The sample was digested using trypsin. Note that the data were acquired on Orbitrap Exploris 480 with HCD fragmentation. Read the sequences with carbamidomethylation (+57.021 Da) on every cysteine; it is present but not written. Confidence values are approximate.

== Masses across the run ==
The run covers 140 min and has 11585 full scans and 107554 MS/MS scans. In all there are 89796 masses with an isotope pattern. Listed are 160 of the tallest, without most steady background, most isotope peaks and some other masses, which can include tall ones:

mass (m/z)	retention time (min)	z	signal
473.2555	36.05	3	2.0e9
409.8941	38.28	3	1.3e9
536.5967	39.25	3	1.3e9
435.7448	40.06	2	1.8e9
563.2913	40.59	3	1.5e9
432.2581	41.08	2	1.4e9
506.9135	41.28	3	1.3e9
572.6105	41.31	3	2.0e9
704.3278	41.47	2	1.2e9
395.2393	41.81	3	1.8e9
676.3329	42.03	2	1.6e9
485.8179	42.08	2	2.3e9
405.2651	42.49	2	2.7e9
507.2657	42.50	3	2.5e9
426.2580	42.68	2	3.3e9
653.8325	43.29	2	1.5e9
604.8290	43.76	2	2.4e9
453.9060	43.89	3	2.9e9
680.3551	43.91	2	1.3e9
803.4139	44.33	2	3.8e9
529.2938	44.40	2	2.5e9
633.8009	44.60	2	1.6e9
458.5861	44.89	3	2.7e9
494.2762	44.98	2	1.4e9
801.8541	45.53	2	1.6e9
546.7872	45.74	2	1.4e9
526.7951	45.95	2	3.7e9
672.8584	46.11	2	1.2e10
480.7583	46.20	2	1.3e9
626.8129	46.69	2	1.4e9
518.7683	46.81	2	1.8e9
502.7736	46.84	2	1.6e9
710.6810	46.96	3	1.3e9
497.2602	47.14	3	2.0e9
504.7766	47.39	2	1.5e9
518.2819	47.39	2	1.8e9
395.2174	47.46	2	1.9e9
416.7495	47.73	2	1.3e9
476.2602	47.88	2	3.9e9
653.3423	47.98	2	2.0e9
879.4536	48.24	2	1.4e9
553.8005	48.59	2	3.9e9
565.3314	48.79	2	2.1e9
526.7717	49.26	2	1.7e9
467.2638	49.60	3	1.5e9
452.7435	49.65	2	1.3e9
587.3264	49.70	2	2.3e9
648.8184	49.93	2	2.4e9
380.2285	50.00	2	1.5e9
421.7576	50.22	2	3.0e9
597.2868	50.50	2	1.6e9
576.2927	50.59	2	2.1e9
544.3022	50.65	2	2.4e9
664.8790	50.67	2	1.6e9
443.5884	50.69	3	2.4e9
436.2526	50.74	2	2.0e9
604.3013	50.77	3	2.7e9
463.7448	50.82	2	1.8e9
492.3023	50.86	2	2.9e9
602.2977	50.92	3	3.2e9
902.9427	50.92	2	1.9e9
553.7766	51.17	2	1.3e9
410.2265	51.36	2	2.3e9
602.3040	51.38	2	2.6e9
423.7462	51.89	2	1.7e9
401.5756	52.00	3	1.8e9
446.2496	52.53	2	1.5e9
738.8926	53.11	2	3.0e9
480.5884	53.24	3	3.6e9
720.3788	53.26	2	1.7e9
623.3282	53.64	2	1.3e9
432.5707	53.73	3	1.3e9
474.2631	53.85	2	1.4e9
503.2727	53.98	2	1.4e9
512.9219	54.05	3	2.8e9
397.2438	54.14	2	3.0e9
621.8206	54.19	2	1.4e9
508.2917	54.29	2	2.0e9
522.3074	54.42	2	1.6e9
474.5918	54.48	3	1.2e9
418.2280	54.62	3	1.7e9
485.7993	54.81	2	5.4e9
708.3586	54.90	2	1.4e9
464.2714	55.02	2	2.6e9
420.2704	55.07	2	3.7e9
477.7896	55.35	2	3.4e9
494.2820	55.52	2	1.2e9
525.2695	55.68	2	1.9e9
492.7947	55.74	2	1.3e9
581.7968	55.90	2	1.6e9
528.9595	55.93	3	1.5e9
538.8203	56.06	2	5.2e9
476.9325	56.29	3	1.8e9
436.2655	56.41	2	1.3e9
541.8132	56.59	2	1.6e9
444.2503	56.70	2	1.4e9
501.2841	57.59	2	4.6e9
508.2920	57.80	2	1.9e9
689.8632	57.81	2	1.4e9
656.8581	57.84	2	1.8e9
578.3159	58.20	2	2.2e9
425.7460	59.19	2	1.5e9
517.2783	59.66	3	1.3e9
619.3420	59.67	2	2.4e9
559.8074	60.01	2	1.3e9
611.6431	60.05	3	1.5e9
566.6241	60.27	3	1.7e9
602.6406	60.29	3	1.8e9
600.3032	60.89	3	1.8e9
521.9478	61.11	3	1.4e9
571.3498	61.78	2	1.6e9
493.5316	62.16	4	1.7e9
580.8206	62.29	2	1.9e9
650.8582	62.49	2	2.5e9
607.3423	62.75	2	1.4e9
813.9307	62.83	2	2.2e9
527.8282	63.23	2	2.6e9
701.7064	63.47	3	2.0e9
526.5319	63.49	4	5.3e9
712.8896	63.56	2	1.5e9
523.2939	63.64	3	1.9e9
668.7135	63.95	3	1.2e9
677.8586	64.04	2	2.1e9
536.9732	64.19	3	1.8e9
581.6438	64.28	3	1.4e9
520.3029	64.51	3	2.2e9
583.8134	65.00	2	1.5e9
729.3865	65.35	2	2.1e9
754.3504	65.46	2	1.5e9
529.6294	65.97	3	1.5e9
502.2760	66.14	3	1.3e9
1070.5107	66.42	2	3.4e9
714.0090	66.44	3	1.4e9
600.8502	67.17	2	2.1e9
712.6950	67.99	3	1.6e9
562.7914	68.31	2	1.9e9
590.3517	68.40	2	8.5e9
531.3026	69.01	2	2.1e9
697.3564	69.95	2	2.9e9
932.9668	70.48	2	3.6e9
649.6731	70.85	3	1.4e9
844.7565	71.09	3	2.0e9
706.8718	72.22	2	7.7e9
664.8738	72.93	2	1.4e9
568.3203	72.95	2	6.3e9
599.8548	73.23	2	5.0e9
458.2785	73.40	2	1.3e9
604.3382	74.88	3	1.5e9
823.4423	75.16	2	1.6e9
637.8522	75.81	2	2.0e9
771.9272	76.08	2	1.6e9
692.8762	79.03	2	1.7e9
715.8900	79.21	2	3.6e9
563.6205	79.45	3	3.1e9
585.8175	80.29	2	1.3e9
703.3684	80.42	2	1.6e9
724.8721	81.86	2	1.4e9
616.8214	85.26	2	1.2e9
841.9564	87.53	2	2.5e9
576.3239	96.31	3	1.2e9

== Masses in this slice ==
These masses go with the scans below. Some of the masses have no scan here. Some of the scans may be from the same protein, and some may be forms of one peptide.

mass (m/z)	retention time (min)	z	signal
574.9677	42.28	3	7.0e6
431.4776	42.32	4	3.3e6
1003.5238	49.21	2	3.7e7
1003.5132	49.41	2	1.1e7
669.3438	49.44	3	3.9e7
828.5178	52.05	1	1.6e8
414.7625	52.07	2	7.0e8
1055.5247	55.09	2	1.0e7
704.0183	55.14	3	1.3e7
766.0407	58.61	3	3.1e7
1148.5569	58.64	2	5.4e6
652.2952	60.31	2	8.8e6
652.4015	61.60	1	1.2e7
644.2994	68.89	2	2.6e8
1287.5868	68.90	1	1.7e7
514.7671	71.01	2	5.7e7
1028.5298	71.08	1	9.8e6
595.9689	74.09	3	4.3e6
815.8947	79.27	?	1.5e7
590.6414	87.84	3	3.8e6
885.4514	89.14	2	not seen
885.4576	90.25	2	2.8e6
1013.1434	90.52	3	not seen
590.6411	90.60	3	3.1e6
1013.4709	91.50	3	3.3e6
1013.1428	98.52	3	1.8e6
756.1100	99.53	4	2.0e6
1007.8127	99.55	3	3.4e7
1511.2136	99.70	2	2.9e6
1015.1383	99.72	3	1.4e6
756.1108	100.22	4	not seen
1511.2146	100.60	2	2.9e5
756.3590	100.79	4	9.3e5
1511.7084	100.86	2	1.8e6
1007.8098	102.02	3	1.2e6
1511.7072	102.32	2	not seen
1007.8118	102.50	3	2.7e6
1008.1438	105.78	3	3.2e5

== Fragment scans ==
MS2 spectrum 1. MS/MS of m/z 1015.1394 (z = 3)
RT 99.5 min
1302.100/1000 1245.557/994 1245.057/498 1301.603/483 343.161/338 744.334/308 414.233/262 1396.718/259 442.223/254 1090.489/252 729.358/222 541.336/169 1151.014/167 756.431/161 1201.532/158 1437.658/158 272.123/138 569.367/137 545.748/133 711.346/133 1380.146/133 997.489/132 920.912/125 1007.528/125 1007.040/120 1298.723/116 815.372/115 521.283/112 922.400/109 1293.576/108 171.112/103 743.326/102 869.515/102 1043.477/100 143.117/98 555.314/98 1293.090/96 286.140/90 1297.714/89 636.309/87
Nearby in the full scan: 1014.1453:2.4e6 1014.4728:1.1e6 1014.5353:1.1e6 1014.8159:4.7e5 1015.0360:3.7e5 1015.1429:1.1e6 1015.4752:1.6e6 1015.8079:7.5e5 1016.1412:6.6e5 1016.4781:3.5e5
Interpretation: VADGVISTSEMIGQTLGSANPANGDDAFQR, carrying a sodium ion in place of a proton (+21.982 Da) at an undetermined site
Estimated probability: 0.40
Alternatives: something else (confidence 0.60)
Peak assignments:
y25++ M+1: 1302.100
y24++ M+1: 1245.557
y24++: 1245.057
y25++: 1301.603
b4+: 343.161
y10+: 1090.489
y22++: 1151.014
y23++: 1201.532
internal DGV: 272.123
y10++: 545.748
y4+: 521.283
y8+: 922.400
b2+: 171.112
a2+: 143.117
b6+: 555.314
y25-NH3++: 1293.090
b3+: 286.140
y5+: 636.309

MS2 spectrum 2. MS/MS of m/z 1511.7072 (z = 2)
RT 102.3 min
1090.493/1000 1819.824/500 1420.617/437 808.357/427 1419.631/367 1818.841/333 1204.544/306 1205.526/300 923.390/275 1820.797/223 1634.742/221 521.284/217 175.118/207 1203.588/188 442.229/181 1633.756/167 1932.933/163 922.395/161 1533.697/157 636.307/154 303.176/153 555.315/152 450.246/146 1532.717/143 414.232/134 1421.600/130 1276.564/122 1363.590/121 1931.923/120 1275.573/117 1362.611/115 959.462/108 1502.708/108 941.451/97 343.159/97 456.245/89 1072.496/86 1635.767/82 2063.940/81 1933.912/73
Interpretation: VADGVISTSEMIGQTLGSAN(deam)PANGDDAFQR
Estimated probability: 0.45
Alternatives: VADGVISTSEMIGQTLGSANPAN(deam)GDDAFQR (confidence 0.35); VADGVISTSEMIGQ(deam)TLGSANPANGDDAFQR (confidence 0.05)
Peak assignments (best match):
b11+: 1090.493
y18+: 1819.824
y14+: 1420.617
y7+: 808.357
y11+: 1205.526
y16+: 1634.742
y4+: 521.284
y1+: 175.118
b12+: 1203.588
b5+: 442.229
b20+: 1932.933
y8+: 922.395
y15+: 1533.697
y5+: 636.307
y2+: 303.176
b6+: 555.315
y3+: 450.246
a5+: 414.232
y12+: 1276.564
y13+: 1363.590
b10+: 959.462
p-H2O++: 1502.708
b10-H2O+: 941.451
b4+: 343.159
b11-H2O+: 1072.496
y20+: 2063.940

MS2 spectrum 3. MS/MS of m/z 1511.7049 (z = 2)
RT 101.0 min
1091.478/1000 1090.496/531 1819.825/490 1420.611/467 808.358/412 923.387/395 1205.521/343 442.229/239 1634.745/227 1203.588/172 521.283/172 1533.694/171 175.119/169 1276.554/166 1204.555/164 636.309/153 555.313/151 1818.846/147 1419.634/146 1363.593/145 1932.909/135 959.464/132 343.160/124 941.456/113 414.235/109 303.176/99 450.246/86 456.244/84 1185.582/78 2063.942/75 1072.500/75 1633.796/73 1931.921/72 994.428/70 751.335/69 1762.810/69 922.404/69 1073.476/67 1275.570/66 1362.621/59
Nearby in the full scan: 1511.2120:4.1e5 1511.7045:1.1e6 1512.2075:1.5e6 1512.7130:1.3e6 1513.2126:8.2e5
Interpretation: VADGVISTSEMIGQTLGSANPAN(deam)GDDAFQR
Estimated probability: 0.95
Peak assignments:
y10+: 1091.478
b11+: 1090.496
y18+: 1819.825
y14+: 1420.611
y7+: 808.358
y8+: 923.387
y11+: 1205.521
b5+: 442.229
y16+: 1634.745
b12+: 1203.588
y4+: 521.283
y15+: 1533.694
y1+: 175.119
y12+: 1276.554
y5+: 636.309
b6+: 555.313
y13+: 1363.593
y19+: 1932.909
b10+: 959.464
b4+: 343.160
b10-H2O+: 941.456
a5+: 414.235
y2+: 303.176
y3+: 450.246
b12-H2O+: 1185.582
y20+: 2063.942
b11-H2O+: 1072.500
b20+: 1931.921
y9+: 994.428
y6+: 751.335
y17+: 1762.810
y10-H2O+: 1073.476

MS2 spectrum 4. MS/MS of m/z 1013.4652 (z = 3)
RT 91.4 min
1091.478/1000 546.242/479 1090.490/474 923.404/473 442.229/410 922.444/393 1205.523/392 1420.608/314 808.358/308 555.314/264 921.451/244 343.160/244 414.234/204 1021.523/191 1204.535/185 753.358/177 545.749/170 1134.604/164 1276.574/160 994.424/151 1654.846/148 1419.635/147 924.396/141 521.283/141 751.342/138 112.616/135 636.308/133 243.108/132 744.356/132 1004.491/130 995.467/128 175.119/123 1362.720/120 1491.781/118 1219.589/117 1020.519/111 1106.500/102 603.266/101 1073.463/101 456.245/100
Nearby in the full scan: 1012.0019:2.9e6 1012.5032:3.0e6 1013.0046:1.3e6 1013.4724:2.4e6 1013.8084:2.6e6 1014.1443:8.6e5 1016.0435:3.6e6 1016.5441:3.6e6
Relative to scan 3, this peptide measures about 15.98 Da heavier. Shared peaks include that scan's y5+, y6+, y7+, y9+, y10+, y11+, y12+ and y14+. Shifted by that mass: that scan's b12+ to 1219.589.
Interpretation: VADGVISTSEM(ox)IGQTLGSANPAN(deam)GDDAFQR
Estimated probability: 0.90
Peak assignments:
y10+: 1091.478
y10++: 546.242
b5+: 442.229
y11+: 1205.523
y14+: 1420.608
y7+: 808.358
b6+: 555.314
b4+: 343.160
a5+: 414.234
y12+: 1276.574
y9+: 994.424
y4+: 521.283
y6+: 751.342
y5+: 636.308
y1+: 175.119
b12+: 1219.589
b11+: 1106.500
y11++: 603.266
y10-H2O+: 1073.463

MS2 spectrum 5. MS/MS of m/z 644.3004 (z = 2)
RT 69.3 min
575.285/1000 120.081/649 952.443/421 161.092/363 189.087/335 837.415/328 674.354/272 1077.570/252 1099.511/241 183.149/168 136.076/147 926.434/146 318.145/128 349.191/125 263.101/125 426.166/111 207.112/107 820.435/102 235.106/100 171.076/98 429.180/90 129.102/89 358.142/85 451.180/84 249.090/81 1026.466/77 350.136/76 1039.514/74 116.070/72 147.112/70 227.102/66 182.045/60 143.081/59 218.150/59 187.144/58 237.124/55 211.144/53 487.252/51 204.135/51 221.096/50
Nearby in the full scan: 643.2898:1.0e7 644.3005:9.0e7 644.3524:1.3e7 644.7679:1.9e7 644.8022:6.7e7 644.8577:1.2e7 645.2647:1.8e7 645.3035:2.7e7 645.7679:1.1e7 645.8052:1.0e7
Interpretation: TSFDYVPEMAK
Estimated probability: 0.99
Peak assignments:
y5+: 575.285
imm(F): 120.081
y8+: 952.443
a2+: 161.092
b2+: 189.087
y7+: 837.415
y6+: 674.354
y9+: 1099.511
imm(Y): 136.076
b3-H2O+: 318.145
y3+: 349.191
internal FD: 263.101
internal FDY: 426.166
internal SF-CO: 207.112
internal SF: 235.106
b2-H2O+: 171.076
internal PEMA: 429.180
y1-H2O+: 129.102
internal PEM: 358.142
b4+: 451.180
internal SFD: 350.136
y1+: 147.112
internal PE: 227.102
y2+: 218.150

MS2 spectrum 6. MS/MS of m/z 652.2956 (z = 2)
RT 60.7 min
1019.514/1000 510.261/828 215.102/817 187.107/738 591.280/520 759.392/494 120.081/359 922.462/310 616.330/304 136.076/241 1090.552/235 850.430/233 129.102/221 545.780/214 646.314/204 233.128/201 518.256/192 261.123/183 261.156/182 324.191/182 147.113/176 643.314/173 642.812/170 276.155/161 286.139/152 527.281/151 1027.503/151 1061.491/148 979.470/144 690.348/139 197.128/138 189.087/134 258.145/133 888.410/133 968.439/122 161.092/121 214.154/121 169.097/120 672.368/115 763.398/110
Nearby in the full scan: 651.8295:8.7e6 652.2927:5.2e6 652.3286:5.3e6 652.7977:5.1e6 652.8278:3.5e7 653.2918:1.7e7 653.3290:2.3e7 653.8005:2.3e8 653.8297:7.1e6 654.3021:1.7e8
Relative to scan 5, this peptide measures about 15.99 Da heavier. The peaks in common include scan 5's b2+ and y1+. Shifted by that mass: that scan's y5+ to 591.280, y6+ to 690.348, y8+ to 968.439.
Interpretation: TSFDYVPEM(ox)AK
Estimated probability: 0.99
Peak assignments:
y5+: 591.280
imm(F): 120.081
imm(Y): 136.076
y1-H2O+: 129.102
y1+: 147.113
y5-CH4SO+: 527.281
y6+: 690.348
b2+: 189.087
y8+: 968.439
a2+: 161.092
Likely interfering peptide: DVAPYLQAADNK/2 at m/z 652.83, with b2+ 215.102, y2+ 261.156, b3+ 286.139, y5+ 518.256, y6+ 646.314, y8+ 922.462, y9+ 1019.514, y10+ 1090.552

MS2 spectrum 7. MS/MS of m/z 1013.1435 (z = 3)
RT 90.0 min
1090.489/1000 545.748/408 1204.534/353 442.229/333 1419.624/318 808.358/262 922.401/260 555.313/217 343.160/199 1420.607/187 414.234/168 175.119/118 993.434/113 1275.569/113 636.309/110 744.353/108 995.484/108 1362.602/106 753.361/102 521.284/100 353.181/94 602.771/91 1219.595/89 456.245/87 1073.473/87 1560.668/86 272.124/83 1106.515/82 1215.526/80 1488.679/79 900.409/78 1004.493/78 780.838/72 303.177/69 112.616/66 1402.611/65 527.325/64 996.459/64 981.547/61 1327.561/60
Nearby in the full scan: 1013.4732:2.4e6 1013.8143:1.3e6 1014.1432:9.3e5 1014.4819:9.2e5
Compared with scan 4, the neutral mass is about 0.97 Da lighter. Shared peaks include scan 4's b4+, b5+, b6+, b12+, y1+, y4+, y5+ and y7+. Shifted by that mass, divided by the ion's charge: scan 4's y10+ to 1090.489, y10++ to 545.748, y11+ to 1204.534, y11++ to 602.771, y14+ to 1419.624.
Interpretation: VADGVISTSEM(ox)IGQTLGSANPANGDDAFQR
Estimated probability: 0.99
Peak assignments:
y10+: 1090.489
y10++: 545.748
y11+: 1204.534
b5+: 442.229
y14+: 1419.624
y7+: 808.358
y8+: 922.401
b6+: 555.313
b4+: 343.160
a5+: 414.234
y1+: 175.119
y9+: 993.434
y12+: 1275.569
y5+: 636.309
y13+: 1362.602
y4+: 521.284
y11++: 602.771
b12+: 1219.595
y10-NH3+: 1073.473
internal DGV: 272.124
b15-NH3+: 1488.679
y2+: 303.177

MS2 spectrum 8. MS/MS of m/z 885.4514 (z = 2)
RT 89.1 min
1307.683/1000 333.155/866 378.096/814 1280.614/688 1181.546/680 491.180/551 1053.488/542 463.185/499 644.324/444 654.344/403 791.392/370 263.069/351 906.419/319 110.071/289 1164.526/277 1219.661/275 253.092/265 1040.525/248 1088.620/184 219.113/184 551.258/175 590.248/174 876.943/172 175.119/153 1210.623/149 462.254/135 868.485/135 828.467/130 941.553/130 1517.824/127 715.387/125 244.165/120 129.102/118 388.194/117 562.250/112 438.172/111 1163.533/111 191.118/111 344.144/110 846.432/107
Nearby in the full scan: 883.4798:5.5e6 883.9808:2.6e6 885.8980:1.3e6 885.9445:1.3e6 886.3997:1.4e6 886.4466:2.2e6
Interpretation: HDANIMFLIQQANVR
Estimated probability: 0.90
Peak assignments:
imm(H): 110.071
y10+: 1219.661
b2+: 253.092
y9+: 1088.620
b5+: 551.258
p-NH3++: 876.943
y1+: 175.119
y7+: 828.467
y8+: 941.553
y13+: 1517.824
y6+: 715.387
b4+: 438.172
Likely interfering peptide: M(ox)DDIVQFDFPTDSPK/2 at m/z 885.90, with y2+ 244.165, b2+ 263.069, b3+ 378.096, b4+ 491.180, b5+ 590.248, y6+ 644.324, y7+ 791.392, y8+ 906.419, y9+ 1053.488, y10+ 1181.546, y11+ 1280.614

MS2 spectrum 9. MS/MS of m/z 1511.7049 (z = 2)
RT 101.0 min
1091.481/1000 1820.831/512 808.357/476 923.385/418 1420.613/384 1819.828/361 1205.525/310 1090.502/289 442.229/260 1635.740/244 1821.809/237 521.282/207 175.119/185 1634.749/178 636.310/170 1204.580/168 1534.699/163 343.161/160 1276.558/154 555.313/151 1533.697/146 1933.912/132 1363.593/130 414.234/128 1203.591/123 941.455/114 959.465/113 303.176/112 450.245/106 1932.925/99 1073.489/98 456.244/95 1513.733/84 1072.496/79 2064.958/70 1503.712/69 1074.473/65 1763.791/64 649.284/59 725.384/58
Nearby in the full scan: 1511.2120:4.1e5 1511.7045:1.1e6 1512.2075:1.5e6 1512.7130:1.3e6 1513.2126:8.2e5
Same precursor as scan 3 and at about the same time. The peaks in common include scan 3's y11+, y12+, y13+, y14+, y15+, y16+, y18+ and y19+.
Interpretation: VADGVISTSEMIGQTLGSANPAN(deam)GDDAFQR
Estimated probability: 0.99
Peak assignments:
y10+: 1091.481
y18+ M+1: 1820.831
y7+: 808.357
y8+: 923.385
y14+: 1420.613
y18+: 1819.828
y11+: 1205.525
b11+: 1090.502
b5+: 442.229
y16+ M+1: 1635.740
y4+: 521.282
y1+: 175.119
y16+: 1634.749
y5+: 636.310
y15+ M+1: 1534.699
b4+: 343.161
y12+: 1276.558
b6+: 555.313
y15+: 1533.697
y13+: 1363.593
a5+: 414.234
b12+: 1203.591
b10-H2O+: 941.455
b10+: 959.465
y2+: 303.176
y3+: 450.245
y19+: 1932.925
b11-H2O+: 1072.496
b8-H2O+: 725.384

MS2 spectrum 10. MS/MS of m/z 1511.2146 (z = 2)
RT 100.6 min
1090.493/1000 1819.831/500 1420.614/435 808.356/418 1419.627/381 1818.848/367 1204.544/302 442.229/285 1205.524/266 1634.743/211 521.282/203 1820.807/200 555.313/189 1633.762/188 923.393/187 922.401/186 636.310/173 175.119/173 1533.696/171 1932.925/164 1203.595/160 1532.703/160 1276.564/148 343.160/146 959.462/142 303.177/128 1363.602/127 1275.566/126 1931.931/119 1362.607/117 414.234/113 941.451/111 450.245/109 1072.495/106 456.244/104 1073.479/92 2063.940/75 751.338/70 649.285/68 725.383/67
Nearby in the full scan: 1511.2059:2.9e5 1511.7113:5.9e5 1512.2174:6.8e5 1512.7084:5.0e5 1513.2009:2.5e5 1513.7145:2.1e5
Against scan 3, the neutral mass is about 0.98 Da lighter. Recurring here: scan 3's b20+, y1+, y2+, y3+, y4+, y5+, y6+ and y7+. Shifted by that mass: that scan's y8+ to 922.401, y11+ to 1204.544, y12+ to 1275.566, y13+ to 1362.607, y14+ to 1419.627.
Interpretation: VADGVISTSEMIGQTLGSANPANGDDAFQR
Estimated probability: 0.99
Peak assignments:
b11+: 1090.493
y7+: 808.356
y14+: 1419.627
y18+: 1818.848
y11+: 1204.544
b5+: 442.229
y4+: 521.282
b6+: 555.313
y16+: 1633.762
y8+: 922.401
y5+: 636.310
y1+: 175.119
y15+ M+1: 1533.696
b20+ M+1: 1932.925
b12+: 1203.595
y15+: 1532.703
y12+ M+1: 1276.564
b4+: 343.160
b10+: 959.462
y2+: 303.177
y13+ M+1: 1363.602
y12+: 1275.566
b20+: 1931.931
y13+: 1362.607
a5+: 414.234
b10-H2O+: 941.451
y3+: 450.245
b11-H2O+: 1072.495
y6+: 751.338
b8-H2O+: 725.383

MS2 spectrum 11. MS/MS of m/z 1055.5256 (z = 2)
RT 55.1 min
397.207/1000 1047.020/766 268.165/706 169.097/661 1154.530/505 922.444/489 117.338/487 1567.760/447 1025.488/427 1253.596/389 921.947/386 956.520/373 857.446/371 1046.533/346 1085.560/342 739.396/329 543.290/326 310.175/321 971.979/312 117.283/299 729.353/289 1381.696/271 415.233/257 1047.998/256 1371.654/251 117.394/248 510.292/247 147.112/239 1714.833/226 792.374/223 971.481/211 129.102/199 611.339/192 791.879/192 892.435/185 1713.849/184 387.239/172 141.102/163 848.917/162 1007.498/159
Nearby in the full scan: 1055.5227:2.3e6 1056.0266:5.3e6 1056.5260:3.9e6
Interpretation: PAVFQGEKVEGNDQTISYK
Estimated probability: 0.99
Peak assignments:
y3+: 397.207
p-NH3++: 1047.020
b3+: 268.165
b2+: 169.097
y10+: 1154.530
y16++ M+1: 922.444
y14+: 1567.760
y9+: 1025.488
y11+: 1253.596
y16++: 921.947
b9+: 956.520
b8+: 857.446
b10+: 1085.560
y6+: 739.396
b5+: 543.290
y2+: 310.175
y17++ M+1: 971.979
b7+: 729.353
y12+: 1381.696
b4+: 415.233
b13+: 1371.654
y4+: 510.292
y1+: 147.112
b15-NH3++: 792.374
y17++: 971.481
y1-H2O+: 129.102
y5+: 611.339
b15-H2O++: 791.879
b17-NH3++: 892.435
b16+: 1713.849
a4+: 387.239
a2+: 141.102
b16-NH3++: 848.917

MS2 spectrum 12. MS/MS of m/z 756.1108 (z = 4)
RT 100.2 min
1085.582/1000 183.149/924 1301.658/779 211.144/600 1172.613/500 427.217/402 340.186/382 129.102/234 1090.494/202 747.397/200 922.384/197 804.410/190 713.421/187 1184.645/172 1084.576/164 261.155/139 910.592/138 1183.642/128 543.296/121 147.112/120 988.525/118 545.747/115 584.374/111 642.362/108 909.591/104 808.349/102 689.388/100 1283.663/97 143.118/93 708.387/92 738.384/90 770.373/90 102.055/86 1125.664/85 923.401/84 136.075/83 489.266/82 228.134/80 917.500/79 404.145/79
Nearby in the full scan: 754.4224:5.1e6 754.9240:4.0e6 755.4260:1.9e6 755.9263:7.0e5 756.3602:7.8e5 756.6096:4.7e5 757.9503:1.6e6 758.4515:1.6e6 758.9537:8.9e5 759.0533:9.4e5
The same neutral mass as scan 10, at another charge and at about the same time. Shared peaks include scan 10's b11+, y7+ and y8+.
Interpretation: VADGVISTSEMIGQTLGSANPANGDDAFQR
Estimated probability: 0.60
Alternatives: something else (confidence 0.40)
Peak assignments:
b11+: 1090.494
y8+: 922.384
y10++: 545.747
y7+: 808.349
a2+: 143.118
imm(E): 102.055

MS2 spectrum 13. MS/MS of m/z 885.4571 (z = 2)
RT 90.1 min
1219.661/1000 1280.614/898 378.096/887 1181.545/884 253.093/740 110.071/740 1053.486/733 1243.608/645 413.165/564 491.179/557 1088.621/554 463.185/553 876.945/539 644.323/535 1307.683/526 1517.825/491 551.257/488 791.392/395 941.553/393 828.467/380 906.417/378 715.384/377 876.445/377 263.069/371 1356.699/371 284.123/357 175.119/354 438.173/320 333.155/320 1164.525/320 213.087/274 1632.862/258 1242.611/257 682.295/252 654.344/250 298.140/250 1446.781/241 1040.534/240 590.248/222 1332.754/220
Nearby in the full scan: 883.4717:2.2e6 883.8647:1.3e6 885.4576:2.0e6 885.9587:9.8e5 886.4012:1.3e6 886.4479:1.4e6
The same precursor as scan 8. The peaks in common include scan 8's b5+, y1+, y6+, y7+, y8+, y9+, y10+ and y13+.
Interpretation: HDANIMFLIQQANVR
Estimated probability: 0.99
Peak assignments:
y10+: 1219.661
b2+: 253.093
imm(H): 110.071
y9+: 1088.621
p-NH3++: 876.945
y13+: 1517.825
b5+: 551.257
y8+: 941.553
y7+: 828.467
y6+: 715.384
p-H2O++: 876.445
y1+: 175.119
b4+: 438.173
y14+: 1632.862
b6+: 682.295
y12+: 1446.781
y11+: 1332.754
Likely interfering peptide: M(ox)DDIVQFDFPTDSPK/2 at m/z 885.90, with b2+ 263.069, b3+ 378.096, b4+ 491.179, b5+ 590.248, y6+ 644.323, y7+ 791.392, y8+ 906.417, y9+ 1053.486, y10+ 1181.545, y11+ 1280.614

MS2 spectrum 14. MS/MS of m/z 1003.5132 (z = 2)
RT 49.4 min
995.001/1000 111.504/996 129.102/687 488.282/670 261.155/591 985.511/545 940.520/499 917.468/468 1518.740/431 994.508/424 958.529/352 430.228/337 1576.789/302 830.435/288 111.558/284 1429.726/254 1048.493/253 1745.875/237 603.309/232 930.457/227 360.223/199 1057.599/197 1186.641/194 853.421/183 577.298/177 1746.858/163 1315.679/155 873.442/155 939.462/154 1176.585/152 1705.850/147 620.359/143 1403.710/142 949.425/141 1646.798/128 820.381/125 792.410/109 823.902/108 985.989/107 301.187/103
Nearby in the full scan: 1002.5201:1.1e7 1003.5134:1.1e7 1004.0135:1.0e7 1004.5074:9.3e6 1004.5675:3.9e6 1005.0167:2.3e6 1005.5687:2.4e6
Interpretation: TAKEFNEEVKNIDGAVNK
Estimated probability: 0.99
Peak assignments:
p-NH3++: 995.001
y1-H2O+: 129.102
y5+: 488.282
y2+: 261.155
y9-H2O+: 940.520
y16++: 917.468
b13+: 1518.740
p-H2O++: 994.508
y9+: 958.529
b4+: 430.228
y14+: 1576.789
y8+: 830.435
y13+: 1429.726
b9+: 1048.493
b16+: 1745.875
y6+: 603.309
b17++: 930.457
y3+: 360.223
y10+: 1057.599
y11+: 1186.641
y15++: 853.421
b5+: 577.298
y12+: 1315.679
b16++: 873.442
b10+: 1176.585
y15+: 1705.850
b12+: 1403.710
b8+: 949.425
b15+: 1646.798
b7+: 820.381
b15++: 823.902
b3+: 301.187

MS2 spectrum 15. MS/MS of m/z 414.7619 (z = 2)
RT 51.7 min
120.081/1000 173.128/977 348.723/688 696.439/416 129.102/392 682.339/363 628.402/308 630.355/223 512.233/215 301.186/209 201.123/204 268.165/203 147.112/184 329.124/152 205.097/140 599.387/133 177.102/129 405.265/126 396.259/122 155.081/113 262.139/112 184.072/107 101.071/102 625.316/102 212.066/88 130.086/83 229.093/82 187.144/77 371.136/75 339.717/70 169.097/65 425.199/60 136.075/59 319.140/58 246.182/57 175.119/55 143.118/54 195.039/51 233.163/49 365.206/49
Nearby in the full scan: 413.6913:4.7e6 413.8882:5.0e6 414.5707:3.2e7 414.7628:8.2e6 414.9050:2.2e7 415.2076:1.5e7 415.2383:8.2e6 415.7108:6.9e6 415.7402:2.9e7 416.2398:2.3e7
Interpretation: TVTIPAVK
Estimated probability: 0.90
Peak assignments:
a2+: 173.128
y1-H2O+: 129.102
y6+: 628.402
b2+: 201.123
internal PAV: 268.165
y1+: 147.112
y4-H2O+: 396.259
y1-NH3+: 130.086
y2+: 246.182

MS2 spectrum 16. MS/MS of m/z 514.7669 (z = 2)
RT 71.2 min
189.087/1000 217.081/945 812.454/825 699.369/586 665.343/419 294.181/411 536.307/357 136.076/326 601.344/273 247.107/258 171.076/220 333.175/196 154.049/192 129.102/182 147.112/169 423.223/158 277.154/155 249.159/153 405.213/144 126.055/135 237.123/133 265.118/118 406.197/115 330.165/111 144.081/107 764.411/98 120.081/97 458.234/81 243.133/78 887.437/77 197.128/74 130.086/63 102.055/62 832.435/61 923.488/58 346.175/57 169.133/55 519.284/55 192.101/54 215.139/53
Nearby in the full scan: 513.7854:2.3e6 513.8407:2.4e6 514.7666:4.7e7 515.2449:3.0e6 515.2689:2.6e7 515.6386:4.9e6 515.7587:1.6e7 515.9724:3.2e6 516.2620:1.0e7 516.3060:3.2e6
Interpretation: SELYLEFK
Estimated probability: 0.99
Peak assignments:
a2+: 189.087
b2+: 217.081
y6+: 812.454
y5+: 699.369
y2+: 294.181
y4+: 536.307
imm(Y): 136.076
y1-H2O+: 129.102
y1+: 147.112
y3+: 423.223
y2-NH3+: 277.154
y3-H2O+: 405.213
y3-NH3+: 406.197
b3+: 330.165
imm(F): 120.081
internal EL: 243.133
y1-NH3+: 130.086
imm(E): 102.055
y7-H2O+: 923.488
y4-NH3+: 519.284
internal EL-CO: 215.139

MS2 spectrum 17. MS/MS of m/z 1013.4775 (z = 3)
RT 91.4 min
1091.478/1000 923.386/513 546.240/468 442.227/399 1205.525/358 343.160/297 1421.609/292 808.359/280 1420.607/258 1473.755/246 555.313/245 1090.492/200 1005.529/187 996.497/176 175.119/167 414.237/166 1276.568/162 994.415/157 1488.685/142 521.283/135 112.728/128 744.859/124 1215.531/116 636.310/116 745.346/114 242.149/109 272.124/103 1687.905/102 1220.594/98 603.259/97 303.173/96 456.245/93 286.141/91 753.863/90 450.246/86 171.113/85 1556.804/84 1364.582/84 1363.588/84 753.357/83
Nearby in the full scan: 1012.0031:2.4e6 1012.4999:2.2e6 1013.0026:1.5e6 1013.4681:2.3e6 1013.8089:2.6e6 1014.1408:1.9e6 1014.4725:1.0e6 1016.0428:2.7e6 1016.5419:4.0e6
The same precursor as scan 4 and at about the same time. Shared peaks include that scan's y7+, y9+, y10+, y10++, y11+, y11++, y12+ and y14+.
Interpretation: VADGVISTSEM(ox)IGQTLGSANPAN(deam)GDDAFQR
Estimated probability: 0.99
Peak assignments:
y10+: 1091.478
y8+: 923.386
y10++: 546.240
b5+: 442.227
y11+: 1205.525
b4+: 343.160
y14+ M+1: 1421.609
y7+: 808.359
y14+: 1420.607
b6+: 555.313
y1+: 175.119
a5+: 414.237
y12+: 1276.568
y9+: 994.415
b15-NH3+: 1488.685
y4+: 521.283
y5+: 636.310
internal DGV: 272.124
y11++: 603.259
y2+: 303.173
b3+: 286.141
y3+: 450.246
b2+: 171.113
y13+ M+1: 1364.582
y13+: 1363.588

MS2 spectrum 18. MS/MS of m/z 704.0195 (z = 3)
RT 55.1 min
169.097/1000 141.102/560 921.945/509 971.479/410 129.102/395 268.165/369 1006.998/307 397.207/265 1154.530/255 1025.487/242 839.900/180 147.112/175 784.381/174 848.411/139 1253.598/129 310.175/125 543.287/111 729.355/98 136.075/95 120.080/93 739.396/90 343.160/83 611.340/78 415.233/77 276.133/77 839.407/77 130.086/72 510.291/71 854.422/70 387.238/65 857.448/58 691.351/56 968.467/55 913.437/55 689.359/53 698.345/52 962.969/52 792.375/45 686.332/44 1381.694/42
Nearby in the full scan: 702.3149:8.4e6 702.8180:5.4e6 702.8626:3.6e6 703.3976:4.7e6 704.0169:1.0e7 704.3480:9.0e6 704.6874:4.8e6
The same neutral mass as scan 11, in a different charge state and at about the same time. Recurring here: that scan's y5+, y6+, y9+, y10+, y11+, y12+, y16++ and y17++.
Interpretation: PAVFQGEKVEGNDQTISYK
Estimated probability: 0.99
Peak assignments:
b2+: 169.097
a2+: 141.102
y16++: 921.945
y17++: 971.479
y1-H2O+: 129.102
b3+: 268.165
y18++: 1006.998
y3+: 397.207
y10+: 1154.530
y9+: 1025.487
y15-NH3++: 839.900
y1+: 147.112
y14++: 784.381
y15++: 848.411
y11+: 1253.598
y2+: 310.175
b5+: 543.287
b7+: 729.355
imm(Y): 136.075
imm(F): 120.080
y6+: 739.396
y5+: 611.340
b4+: 415.233
internal FQ: 276.133
y15-H2O++: 839.407
y1-NH3+: 130.086
y4+: 510.291
y7+: 854.422
a4+: 387.238
b8+: 857.448
y12++: 691.351
y8+: 968.467
y16-NH3++: 913.437
p-NH3+++: 698.345
y17-NH3++: 962.969
b15-NH3++: 792.375
b13++: 686.332
y12+: 1381.694

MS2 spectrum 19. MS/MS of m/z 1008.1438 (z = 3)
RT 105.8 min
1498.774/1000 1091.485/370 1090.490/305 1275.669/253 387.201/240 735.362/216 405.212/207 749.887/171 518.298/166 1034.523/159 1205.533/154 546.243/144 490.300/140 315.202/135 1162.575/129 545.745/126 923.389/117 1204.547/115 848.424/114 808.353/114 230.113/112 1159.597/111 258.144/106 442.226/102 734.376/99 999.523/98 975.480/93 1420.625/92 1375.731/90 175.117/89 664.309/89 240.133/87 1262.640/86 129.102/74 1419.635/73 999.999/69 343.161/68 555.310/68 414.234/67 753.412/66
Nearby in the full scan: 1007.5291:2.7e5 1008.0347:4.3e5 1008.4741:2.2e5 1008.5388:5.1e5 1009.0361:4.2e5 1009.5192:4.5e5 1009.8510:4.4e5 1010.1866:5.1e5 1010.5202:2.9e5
The same neutral mass as scan 3, in a different charge state, but 5 min later. The peaks in common include scan 3's b6+, b11+, y1+, y7+, y8+, y10+, y11+ and y14+.
Interpretation: VADGVISTSEMIGQTLGSANPAN(deam)GDDAFQR
Estimated probability: 0.85
Alternatives: something else (confidence 0.15)
Peak assignments:
y10+: 1091.485
b11+: 1090.490
y11+: 1205.533
y10++: 546.243
y8+: 923.389
y7+: 808.353
a3+: 258.144
b5+: 442.226
y14+: 1420.625
y1+: 175.117
b4+: 343.161
b6+: 555.310
a5+: 414.234

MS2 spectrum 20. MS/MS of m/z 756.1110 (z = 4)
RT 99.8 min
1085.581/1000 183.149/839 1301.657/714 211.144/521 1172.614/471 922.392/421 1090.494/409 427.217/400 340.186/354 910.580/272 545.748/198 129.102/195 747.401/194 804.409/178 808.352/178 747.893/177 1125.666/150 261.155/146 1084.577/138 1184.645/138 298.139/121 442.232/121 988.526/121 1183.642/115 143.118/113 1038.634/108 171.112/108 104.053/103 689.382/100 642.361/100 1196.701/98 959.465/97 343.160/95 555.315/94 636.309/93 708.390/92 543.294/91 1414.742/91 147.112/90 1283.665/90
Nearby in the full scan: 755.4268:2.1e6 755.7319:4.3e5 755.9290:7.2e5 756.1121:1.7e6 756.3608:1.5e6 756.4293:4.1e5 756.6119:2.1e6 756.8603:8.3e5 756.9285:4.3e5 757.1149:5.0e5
The same neutral mass as scan 10, at another charge. The peaks in common include that scan's b4+, b5+, b6+, b10+, b11+, y5+, y7+ and y8+.
Interpretation: VADGVISTSEMIGQTLGSANPANGDDAFQR
Estimated probability: 0.90
Peak assignments:
y8+: 922.392
b11+: 1090.494
y10++: 545.748
y7+: 808.352
b5+: 442.232
a2+: 143.118
b2+: 171.112
imm(M): 104.053
b10+: 959.465
b4+: 343.160
b6+: 555.315
y5+: 636.309

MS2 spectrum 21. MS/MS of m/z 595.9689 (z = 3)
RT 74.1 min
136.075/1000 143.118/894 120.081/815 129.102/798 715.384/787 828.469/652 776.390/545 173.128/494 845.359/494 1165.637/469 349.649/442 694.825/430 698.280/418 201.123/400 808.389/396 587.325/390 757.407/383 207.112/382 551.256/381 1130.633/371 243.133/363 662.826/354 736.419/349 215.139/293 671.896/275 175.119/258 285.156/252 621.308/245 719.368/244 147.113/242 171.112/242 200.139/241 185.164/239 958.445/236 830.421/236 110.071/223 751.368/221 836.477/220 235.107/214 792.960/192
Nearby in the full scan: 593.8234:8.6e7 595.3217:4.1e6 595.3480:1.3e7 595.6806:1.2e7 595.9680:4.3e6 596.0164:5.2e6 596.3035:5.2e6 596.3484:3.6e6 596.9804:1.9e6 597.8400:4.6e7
Compared with scan 13, the neutral mass is about 15.99 Da heavier. Recurring here: scan 13's b5+, y1+, y6+ and y7+.
Interpretation: HDANIM(ox)FLIQQANVR
Estimated probability: 0.90
Peak assignments:
imm(F): 120.081
y6+: 715.384
y7+: 828.469
b7+: 845.359
b6++: 349.649
y5+: 587.325
b5+: 551.256
y1+: 175.119
internal ANV: 285.156
b8+: 958.445
imm(H): 110.071

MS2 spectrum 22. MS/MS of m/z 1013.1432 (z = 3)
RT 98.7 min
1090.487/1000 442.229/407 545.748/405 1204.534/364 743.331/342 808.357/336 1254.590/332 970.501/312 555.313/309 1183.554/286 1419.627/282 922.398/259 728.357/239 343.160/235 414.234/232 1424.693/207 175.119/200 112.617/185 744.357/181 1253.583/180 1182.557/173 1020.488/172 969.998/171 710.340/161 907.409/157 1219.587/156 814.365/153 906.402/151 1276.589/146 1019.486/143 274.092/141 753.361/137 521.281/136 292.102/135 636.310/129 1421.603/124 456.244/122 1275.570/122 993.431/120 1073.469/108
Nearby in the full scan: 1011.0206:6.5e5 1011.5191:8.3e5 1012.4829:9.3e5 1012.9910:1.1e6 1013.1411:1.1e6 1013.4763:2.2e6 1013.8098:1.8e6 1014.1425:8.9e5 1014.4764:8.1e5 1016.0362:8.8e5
The same precursor as scan 7, but 9 min later. The peaks in common include scan 7's y7+, y8+, y9+, y10+, y10++, y11+, y12+ and y14+.
Interpretation: VADGVISTSEM(ox)IGQTLGSANPANGDDAFQR
Estimated probability: 0.99
Peak assignments:
y10+: 1090.487
b5+: 442.229
y10++: 545.748
y11+: 1204.534
y7+: 808.357
b6+: 555.313
y14+: 1419.627
y8+: 922.398
b4+: 343.160
a5+: 414.234
y1+: 175.119
b12+: 1219.587
y4+: 521.281
y5+: 636.310
y12+: 1275.570
y9+: 993.431
y10-NH3+: 1073.469
Likely interfering peptide: VDLSDAGLAYLTAEEEEAK/2 at m/z 1012.49, with y8+ 906.402, y9+ 1019.486, y10+ 1182.557, y11+ 1253.583

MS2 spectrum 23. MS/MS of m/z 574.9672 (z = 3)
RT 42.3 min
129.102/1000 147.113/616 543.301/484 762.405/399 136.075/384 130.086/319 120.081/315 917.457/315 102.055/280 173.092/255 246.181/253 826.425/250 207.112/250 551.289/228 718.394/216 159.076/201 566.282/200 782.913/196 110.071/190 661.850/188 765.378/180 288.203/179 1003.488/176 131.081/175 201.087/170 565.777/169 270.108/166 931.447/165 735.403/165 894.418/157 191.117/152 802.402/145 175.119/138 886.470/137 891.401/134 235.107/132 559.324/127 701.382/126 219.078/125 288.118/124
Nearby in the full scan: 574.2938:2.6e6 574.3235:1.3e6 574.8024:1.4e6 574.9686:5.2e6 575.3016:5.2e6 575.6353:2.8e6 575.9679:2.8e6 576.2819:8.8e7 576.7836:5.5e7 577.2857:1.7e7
Interpretation: ASELKTAKEFNEEVK
Estimated probability: 0.99
Peak assignments:
y1-H2O+: 129.102
y1+: 147.113
y1-NH3+: 130.086
imm(F): 120.081
imm(E): 102.055
y2+: 246.181
y14++: 826.425
y14+++: 551.289
y12++: 718.394
b2+: 159.076
y13++: 782.913
y11++: 661.850
y6+: 765.378
a2+: 131.081
b3-H2O+: 270.108
y7+: 894.418
b7+: 701.382
b3+: 288.118

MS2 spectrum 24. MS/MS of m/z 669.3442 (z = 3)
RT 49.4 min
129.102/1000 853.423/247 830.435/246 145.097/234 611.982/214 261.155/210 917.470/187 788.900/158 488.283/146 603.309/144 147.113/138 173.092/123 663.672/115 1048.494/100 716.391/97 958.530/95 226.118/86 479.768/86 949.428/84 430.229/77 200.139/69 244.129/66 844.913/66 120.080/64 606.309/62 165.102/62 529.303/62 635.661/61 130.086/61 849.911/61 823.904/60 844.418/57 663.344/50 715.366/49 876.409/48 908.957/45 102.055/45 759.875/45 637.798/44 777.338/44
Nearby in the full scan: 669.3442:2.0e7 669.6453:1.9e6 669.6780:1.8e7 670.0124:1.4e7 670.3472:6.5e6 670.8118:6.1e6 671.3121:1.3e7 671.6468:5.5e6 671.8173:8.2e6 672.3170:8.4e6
Same neutral mass as scan 14, in a different charge state and at about the same time. Shared peaks include scan 14's b15++, y2+, y5+, y6+, y8+, y9+, y15++ and y16++.
Interpretation: TAKEFNEEVKNIDGAVNK
Estimated probability: 0.99
Peak assignments:
y1-H2O+: 129.102
y15++: 853.423
y8+: 830.435
a2+: 145.097
y16+++: 611.982
y2+: 261.155
y16++: 917.470
y14++: 788.900
y5+: 488.283
y6+: 603.309
y1+: 147.113
b2+: 173.092
p-NH3+++: 663.672
b9+: 1048.494
y7+: 716.391
y9+: 958.530
y9++: 479.768
b8+: 949.428
b4+: 430.229
internal AK: 200.139
y2-NH3+: 244.129
y15-NH3++: 844.913
imm(F): 120.080
y10++: 529.303
y17+++: 635.661
y1-NH3+: 130.086
b15++: 823.904
y15-H2O++: 844.418
p-H2O+++: 663.344
y13++: 715.366
y16-NH3++: 908.957
imm(E): 102.055
b13++: 759.875

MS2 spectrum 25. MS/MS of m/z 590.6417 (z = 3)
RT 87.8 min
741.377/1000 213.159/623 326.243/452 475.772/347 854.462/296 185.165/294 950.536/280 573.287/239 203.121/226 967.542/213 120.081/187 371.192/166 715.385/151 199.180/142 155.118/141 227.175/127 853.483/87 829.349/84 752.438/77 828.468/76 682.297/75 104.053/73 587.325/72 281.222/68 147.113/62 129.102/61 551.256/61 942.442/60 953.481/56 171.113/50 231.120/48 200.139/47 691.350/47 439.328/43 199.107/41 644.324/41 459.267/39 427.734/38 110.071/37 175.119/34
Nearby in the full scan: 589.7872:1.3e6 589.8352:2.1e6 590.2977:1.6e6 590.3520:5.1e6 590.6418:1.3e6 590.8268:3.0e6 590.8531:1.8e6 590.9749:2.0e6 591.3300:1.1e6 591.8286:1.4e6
The same neutral mass as scan 13, in a different charge state, but 2 min earlier. Recurring here: scan 13's b5+, b6+, y1+, y6+ and y7+.
Interpretation: HDANIMFLIQQANVR
Estimated probability: 0.90
Peak assignments:
imm(F): 120.081
y6+: 715.385
y7+: 828.468
b6+: 682.297
imm(M): 104.053
y5+: 587.325
b5+: 551.256
b8+: 942.442
y4+: 459.267
imm(H): 110.071
y1+: 175.119
Likely interfering peptide: VLILPAPAEEK/2 at m/z 590.35, with y1+ 147.113, b2+ 213.159, b3+ 326.243, b4+ 439.328, y5+ 573.287, y6+ 644.324, y7+ 741.377, y8+ 854.462, y9+ 967.542

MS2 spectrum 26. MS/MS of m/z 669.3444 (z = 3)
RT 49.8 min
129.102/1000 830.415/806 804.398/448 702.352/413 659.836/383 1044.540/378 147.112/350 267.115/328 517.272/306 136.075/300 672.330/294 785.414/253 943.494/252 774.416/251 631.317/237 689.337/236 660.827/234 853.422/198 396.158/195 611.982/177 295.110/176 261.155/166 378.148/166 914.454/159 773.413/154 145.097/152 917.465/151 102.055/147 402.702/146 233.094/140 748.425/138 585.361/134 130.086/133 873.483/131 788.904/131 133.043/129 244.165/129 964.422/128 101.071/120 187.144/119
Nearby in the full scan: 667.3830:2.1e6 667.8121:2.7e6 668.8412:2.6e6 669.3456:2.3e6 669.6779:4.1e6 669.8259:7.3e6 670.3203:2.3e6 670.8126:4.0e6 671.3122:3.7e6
The same neutral mass as scan 14, in a different charge state and at about the same time. Recurring here: scan 14's y2+, y15++ and y16++.
Interpretation: TAKEFNEEVKNIDGAVNK
Estimated probability: 0.90
Peak assignments:
y1-H2O+: 129.102
b12++: 702.352
y1+: 147.112
y15++: 853.422
y16+++: 611.982
y2+: 261.155
a2+: 145.097
y16++: 917.465
imm(E): 102.055
y1-NH3+: 130.086
y14++: 788.904

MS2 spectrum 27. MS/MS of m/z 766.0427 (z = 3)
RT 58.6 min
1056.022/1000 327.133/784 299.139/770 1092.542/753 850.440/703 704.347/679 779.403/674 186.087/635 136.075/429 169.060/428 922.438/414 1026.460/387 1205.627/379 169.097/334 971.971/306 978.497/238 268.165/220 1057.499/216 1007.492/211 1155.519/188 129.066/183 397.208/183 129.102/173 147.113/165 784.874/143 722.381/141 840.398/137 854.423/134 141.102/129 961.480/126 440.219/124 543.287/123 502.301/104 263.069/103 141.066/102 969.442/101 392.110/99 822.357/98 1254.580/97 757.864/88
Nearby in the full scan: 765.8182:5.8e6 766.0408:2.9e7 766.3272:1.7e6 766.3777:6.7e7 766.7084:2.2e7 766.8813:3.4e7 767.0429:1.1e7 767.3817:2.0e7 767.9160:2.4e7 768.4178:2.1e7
Compared with scan 18, the neutral mass is about 186.07 Da heavier. The peaks in common include that scan's y1+, y3+ and y7+.
Interpretation: GQPAVFQGEKVEGN(deam)DQTISYK
Estimated probability: 0.98
Peak assignments:
y19++: 1056.022
y19+++: 704.347
b2+: 186.087
imm(Y): 136.075
b2-NH3+: 169.060
y16++: 922.438
internal PA: 169.097
y17++: 971.971
internal PAV: 268.165
y18++: 1007.492
y10+: 1155.519
y3+: 397.208
y1-H2O+: 129.102
y1+: 147.113
y14++: 784.874
y15-NH3++: 840.398
y7+: 854.423
internal PA-CO: 141.102
y8+: 969.442
y11+: 1254.580

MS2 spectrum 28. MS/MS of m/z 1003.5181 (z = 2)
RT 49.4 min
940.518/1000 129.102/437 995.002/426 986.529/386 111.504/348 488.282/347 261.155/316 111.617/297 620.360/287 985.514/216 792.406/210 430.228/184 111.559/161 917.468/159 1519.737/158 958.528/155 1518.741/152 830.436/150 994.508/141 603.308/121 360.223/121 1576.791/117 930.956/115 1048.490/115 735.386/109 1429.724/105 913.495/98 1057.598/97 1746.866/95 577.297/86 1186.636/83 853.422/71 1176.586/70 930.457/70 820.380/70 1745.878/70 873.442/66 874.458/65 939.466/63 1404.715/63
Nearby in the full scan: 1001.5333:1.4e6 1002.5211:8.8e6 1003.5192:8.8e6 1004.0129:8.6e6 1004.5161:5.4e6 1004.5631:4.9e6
The same precursor as scan 14 and at about the same time. The peaks in common include scan 14's y8+, y9+, y10+, y11+, y13+, y14+, y15++ and y16++.
Interpretation: TAKEFNEEVKNIDGAVNK
Estimated probability: 0.99
Peak assignments:
y9-H2O+: 940.518
y1-H2O+: 129.102
p-NH3++: 995.002
y5+: 488.282
y2+: 261.155
b4+: 430.228
y16++: 917.468
b13+ M+1: 1519.737
y9+: 958.528
b13+: 1518.741
y8+: 830.436
p-H2O++: 994.508
y6+: 603.308
y3+: 360.223
y14+: 1576.791
b17++ M+1: 930.956
b9+: 1048.490
y13+: 1429.724
y10+: 1057.598
b5+: 577.297
y11+: 1186.636
y15++: 853.422
b10+: 1176.586
b17++: 930.457
b7+: 820.380
b16+: 1745.878
b16++: 873.442

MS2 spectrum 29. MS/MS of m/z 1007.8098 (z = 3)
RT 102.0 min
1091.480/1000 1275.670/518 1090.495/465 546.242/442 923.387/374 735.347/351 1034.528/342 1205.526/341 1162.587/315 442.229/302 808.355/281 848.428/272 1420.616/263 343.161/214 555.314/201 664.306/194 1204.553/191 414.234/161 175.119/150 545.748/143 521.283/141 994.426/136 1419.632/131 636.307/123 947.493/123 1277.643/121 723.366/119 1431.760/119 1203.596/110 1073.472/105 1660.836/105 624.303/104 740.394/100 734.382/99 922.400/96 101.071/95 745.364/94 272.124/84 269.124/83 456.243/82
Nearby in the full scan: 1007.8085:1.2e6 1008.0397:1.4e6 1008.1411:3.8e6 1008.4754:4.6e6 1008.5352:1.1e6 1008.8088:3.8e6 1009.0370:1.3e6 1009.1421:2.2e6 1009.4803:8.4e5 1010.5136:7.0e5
Same neutral mass as scan 10, at another charge. Shared peaks include scan 10's b6+, b12+, y1+, y4+, y5+, y7+, y8+ and y14+.
Interpretation: VADGVISTSEMIGQTLGSANPANGDDAFQR
Estimated probability: 0.90
Peak assignments:
b5+: 442.229
y7+: 808.355
b4+: 343.161
b6+: 555.314
a5+: 414.234
y1+: 175.119
y10++: 545.748
y4+: 521.283
y14+: 1419.632
y5+: 636.307
b12+: 1203.596
y10-NH3+: 1073.472
y8+: 922.400
imm(Q): 101.071
internal DGV: 272.124
Likely interfering peptide: ILQDNGVLQSVIASCLER/2 at m/z 1008.03, with y5+ 664.306, y6+ 735.347, b7+ 740.394, y7+ 848.428, y8+ 947.493, y9+ 1034.528, y10+ 1162.587, y11+ 1275.670, y13+ 1431.760, y15+ 1660.836

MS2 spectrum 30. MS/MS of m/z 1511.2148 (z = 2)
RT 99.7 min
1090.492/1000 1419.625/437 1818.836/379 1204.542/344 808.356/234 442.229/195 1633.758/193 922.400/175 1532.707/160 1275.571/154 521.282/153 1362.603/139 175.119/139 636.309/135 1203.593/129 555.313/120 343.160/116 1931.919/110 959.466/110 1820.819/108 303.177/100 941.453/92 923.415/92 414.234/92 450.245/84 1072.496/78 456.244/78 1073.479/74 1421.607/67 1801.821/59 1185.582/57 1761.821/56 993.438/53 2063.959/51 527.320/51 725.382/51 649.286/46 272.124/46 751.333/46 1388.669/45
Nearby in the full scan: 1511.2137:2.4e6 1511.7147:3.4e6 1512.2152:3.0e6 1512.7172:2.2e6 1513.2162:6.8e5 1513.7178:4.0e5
Same neutral mass as scan 20, in a different charge state and at about the same time. Recurring here: that scan's b4+, b5+, b6+, b10+, y5+, y7+ and y8+.
Interpretation: VADGVISTSEMIGQTLGSANPANGDDAFQR
Estimated probability: 0.99
Peak assignments:
y14+: 1419.625
y18+: 1818.836
y11+: 1204.542
y7+: 808.356
b5+: 442.229
y16+: 1633.758
y8+: 922.400
y15+: 1532.707
y12+: 1275.571
y4+: 521.282
y13+: 1362.603
y1+: 175.119
y5+: 636.309
b12+: 1203.593
b6+: 555.313
b4+: 343.160
b20+: 1931.919
b10+: 959.466
y2+: 303.177
b10-H2O+: 941.453
a5+: 414.234
y3+: 450.245
b11-H2O+: 1072.496
y18-NH3+: 1801.821
b12-H2O+: 1185.582
y17+: 1761.821
y9+: 993.438
a6+: 527.320
b8-H2O+: 725.382
internal DGV: 272.124
y6+: 751.333
b14+: 1388.669

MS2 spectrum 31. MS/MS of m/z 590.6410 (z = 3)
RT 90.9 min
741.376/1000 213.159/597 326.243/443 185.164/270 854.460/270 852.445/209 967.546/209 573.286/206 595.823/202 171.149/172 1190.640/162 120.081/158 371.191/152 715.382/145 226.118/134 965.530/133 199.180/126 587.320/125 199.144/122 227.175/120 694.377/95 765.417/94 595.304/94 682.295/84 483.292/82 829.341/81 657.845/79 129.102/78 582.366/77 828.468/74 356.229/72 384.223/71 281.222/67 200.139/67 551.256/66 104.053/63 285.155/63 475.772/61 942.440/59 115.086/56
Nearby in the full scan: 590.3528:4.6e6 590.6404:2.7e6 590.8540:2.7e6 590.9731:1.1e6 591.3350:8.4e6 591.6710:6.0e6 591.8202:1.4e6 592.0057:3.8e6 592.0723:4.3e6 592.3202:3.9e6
Same neutral mass as scan 13, in a different charge state. Recurring here: scan 13's b5+, b6+, y6+ and y7+.
Interpretation: HDANIMFLIQQANVR
Estimated probability: 0.90
Peak assignments:
imm(F): 120.081
y6+: 715.382
y5+: 587.320
b6+: 682.295
y7+: 828.468
b5+: 551.256
imm(M): 104.053
b8+: 942.440
Likely interfering peptide: VVAGVGVPQLSAVYDVAK/3 at m/z 591.34, with b2+ 199.144, b6+ 483.292, y5+ 595.304, y6+ 694.377, y7+ 765.417, y8+ 852.445, y9+ 965.530, y11+ 1190.640

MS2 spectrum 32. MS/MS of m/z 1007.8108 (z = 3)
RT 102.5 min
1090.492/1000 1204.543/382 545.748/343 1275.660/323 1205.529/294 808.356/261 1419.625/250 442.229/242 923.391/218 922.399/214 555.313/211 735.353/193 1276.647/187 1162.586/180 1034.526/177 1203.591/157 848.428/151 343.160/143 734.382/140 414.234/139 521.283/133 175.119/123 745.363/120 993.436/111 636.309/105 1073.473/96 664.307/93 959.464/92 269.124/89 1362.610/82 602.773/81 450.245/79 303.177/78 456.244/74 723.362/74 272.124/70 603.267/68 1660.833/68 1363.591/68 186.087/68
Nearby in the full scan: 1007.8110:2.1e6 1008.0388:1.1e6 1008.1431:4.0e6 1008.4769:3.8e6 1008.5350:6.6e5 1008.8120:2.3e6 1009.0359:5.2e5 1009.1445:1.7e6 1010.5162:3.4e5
The same precursor as scan 29 and at about the same time. Shared peaks include scan 29's b12+, y1+, y4+, y5+, y7+, y8+, y10++ and y14+.
Interpretation: VADGVISTSEMIGQTLGSANPANGDDAFQR
Estimated probability: 0.99
Peak assignments:
y11+: 1204.543
y10++: 545.748
y7+: 808.356
y14+: 1419.625
b5+: 442.229
y8+: 922.399
b6+: 555.313
b12+: 1203.591
b4+: 343.160
a5+: 414.234
y4+: 521.283
y1+: 175.119
y9+: 993.436
y5+: 636.309
y10-NH3+: 1073.473
b10+: 959.464
y13+: 1362.610
y11++: 602.773
y3+: 450.245
y2+: 303.177
internal DGV: 272.124
internal GQ: 186.087
Likely interfering peptide: ILQDNGVLQSVIASCLER/2 at m/z 1008.03, with y5+ 664.307, y7+ 848.428, y9+ 1034.526, y10+ 1162.586, y15+ 1660.833

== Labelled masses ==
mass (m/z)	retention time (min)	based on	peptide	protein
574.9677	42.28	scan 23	ASELKTAKEFNEEVK	Tetratricopeptide repeat protein (A0A412P5Y6)
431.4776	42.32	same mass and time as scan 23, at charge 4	ASELKTAKEFNEEVK	Tetratricopeptide repeat protein (A0A412P5Y6)
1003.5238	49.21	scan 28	TAKEFNEEVKNIDGAVNK	Tetratricopeptide repeat protein (A0A412P5Y6)
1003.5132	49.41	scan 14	TAKEFNEEVKNIDGAVNK	Tetratricopeptide repeat protein (A0A412P5Y6)
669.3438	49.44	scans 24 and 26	TAKEFNEEVKNIDGAVNK	Tetratricopeptide repeat protein (A0A412P5Y6)
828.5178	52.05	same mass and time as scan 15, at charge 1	TVTIPAVK	Tetratricopeptide repeat protein (A0A412P5Y6)
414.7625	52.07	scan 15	TVTIPAVK	Tetratricopeptide repeat protein (A0A412P5Y6)
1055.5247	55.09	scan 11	PAVFQGEKVEGNDQTISYK	Tetratricopeptide repeat protein (A0A412P5Y6)
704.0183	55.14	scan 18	PAVFQGEKVEGNDQTISYK	Tetratricopeptide repeat protein (A0A412P5Y6)
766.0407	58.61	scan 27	GQPAVFQGEKVEGN(deam)DQTISYK	Tetratricopeptide repeat protein (A0A412P5Y6)
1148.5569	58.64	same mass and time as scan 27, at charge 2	GQPAVFQGEKVEGN(deam)DQTISYK	Tetratricopeptide repeat protein (A0A412P5Y6)
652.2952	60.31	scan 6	TSFDYVPEM(ox)AK	Tetratricopeptide repeat protein (A0A412P5Y6)
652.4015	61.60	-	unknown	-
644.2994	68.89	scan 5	TSFDYVPEMAK	Tetratricopeptide repeat protein (A0A412P5Y6)
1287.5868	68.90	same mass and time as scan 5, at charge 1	TSFDYVPEMAK	Tetratricopeptide repeat protein (A0A412P5Y6)
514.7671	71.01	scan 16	SELYLEFK	Tetratricopeptide repeat protein (A0A412P5Y6)
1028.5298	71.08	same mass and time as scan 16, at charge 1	SELYLEFK	Tetratricopeptide repeat protein (A0A412P5Y6)
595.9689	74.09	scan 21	HDANIM(ox)FLIQQANVR	Tetratricopeptide repeat protein (A0A412P5Y6)
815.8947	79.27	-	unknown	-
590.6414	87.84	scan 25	HDANIMFLIQQANVR	Tetratricopeptide repeat protein (A0A412P5Y6)
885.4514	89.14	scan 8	HDANIMFLIQQANVR	Tetratricopeptide repeat protein (A0A412P5Y6)
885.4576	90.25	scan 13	HDANIMFLIQQANVR	Tetratricopeptide repeat protein (A0A412P5Y6)
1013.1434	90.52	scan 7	VADGVISTSEM(ox)IGQTLGSANPANGDDAFQR	Tetratricopeptide repeat protein (A0A412P5Y6)
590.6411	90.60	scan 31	HDANIMFLIQQANVR	Tetratricopeptide repeat protein (A0A412P5Y6)
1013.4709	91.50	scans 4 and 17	VADGVISTSEM(ox)IGQTLGSANPAN(deam)GDDAFQR	Tetratricopeptide repeat protein (A0A412P5Y6)
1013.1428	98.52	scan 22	VADGVISTSEM(ox)IGQTLGSANPANGDDAFQR	Tetratricopeptide repeat protein (A0A412P5Y6)
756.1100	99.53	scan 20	VADGVISTSEMIGQTLGSANPANGDDAFQR	Tetratricopeptide repeat protein (A0A412P5Y6)
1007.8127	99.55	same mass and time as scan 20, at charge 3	VADGVISTSEMIGQTLGSANPANGDDAFQR	Tetratricopeptide repeat protein (A0A412P5Y6)
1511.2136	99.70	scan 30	VADGVISTSEMIGQTLGSANPANGDDAFQR	Tetratricopeptide repeat protein (A0A412P5Y6)
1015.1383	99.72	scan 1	VADGVISTSEMIGQTLGSANPANGDDAFQR plus a sodium ion in place of a proton (+21.982 Da), site not determined (only a guess)	Tetratricopeptide repeat protein (A0A412P5Y6), if the peptide is right
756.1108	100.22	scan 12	VADGVISTSEMIGQTLGSANPANGDDAFQR (uncertain)	Tetratricopeptide repeat protein (A0A412P5Y6), if the peptide is right
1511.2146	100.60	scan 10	VADGVISTSEMIGQTLGSANPANGDDAFQR	Tetratricopeptide repeat protein (A0A412P5Y6)
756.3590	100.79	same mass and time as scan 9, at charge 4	VADGVISTSEMIGQTLGSANPAN(deam)GDDAFQR	Tetratricopeptide repeat protein (A0A412P5Y6)
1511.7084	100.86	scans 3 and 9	VADGVISTSEMIGQTLGSANPAN(deam)GDDAFQR	Tetratricopeptide repeat protein (A0A412P5Y6)
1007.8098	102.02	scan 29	VADGVISTSEMIGQTLGSANPANGDDAFQR	Tetratricopeptide repeat protein (A0A412P5Y6)
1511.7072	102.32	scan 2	VADGVISTSEMIGQTLGSAN(deam)PANGDDAFQR (site uncertain)	Tetratricopeptide repeat protein (A0A412P5Y6)
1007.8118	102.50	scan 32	VADGVISTSEMIGQTLGSANPANGDDAFQR	Tetratricopeptide repeat protein (A0A412P5Y6)
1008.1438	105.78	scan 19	VADGVISTSEMIGQTLGSANPAN(deam)GDDAFQR	Tetratricopeptide repeat protein (A0A412P5Y6)

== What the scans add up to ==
- Scans 2, 3, 4, 5, 6, 7, 8, 9, 10, 11, 13, 14, 15, 16, 17, 18, 19, 20, 21, 22, 23, 24, 25, 26, 27, 28, 29, 30, 31 and 32: 9 peptides of Tetratricopeptide repeat protein (DWX27_16610, A0A412P5Y6, Bacteroides intestinalis). These scans cover residues 80-100, 109-127, 134-171 and 177-214 of its 563 residues. Scans 1 and 12 may belong here too.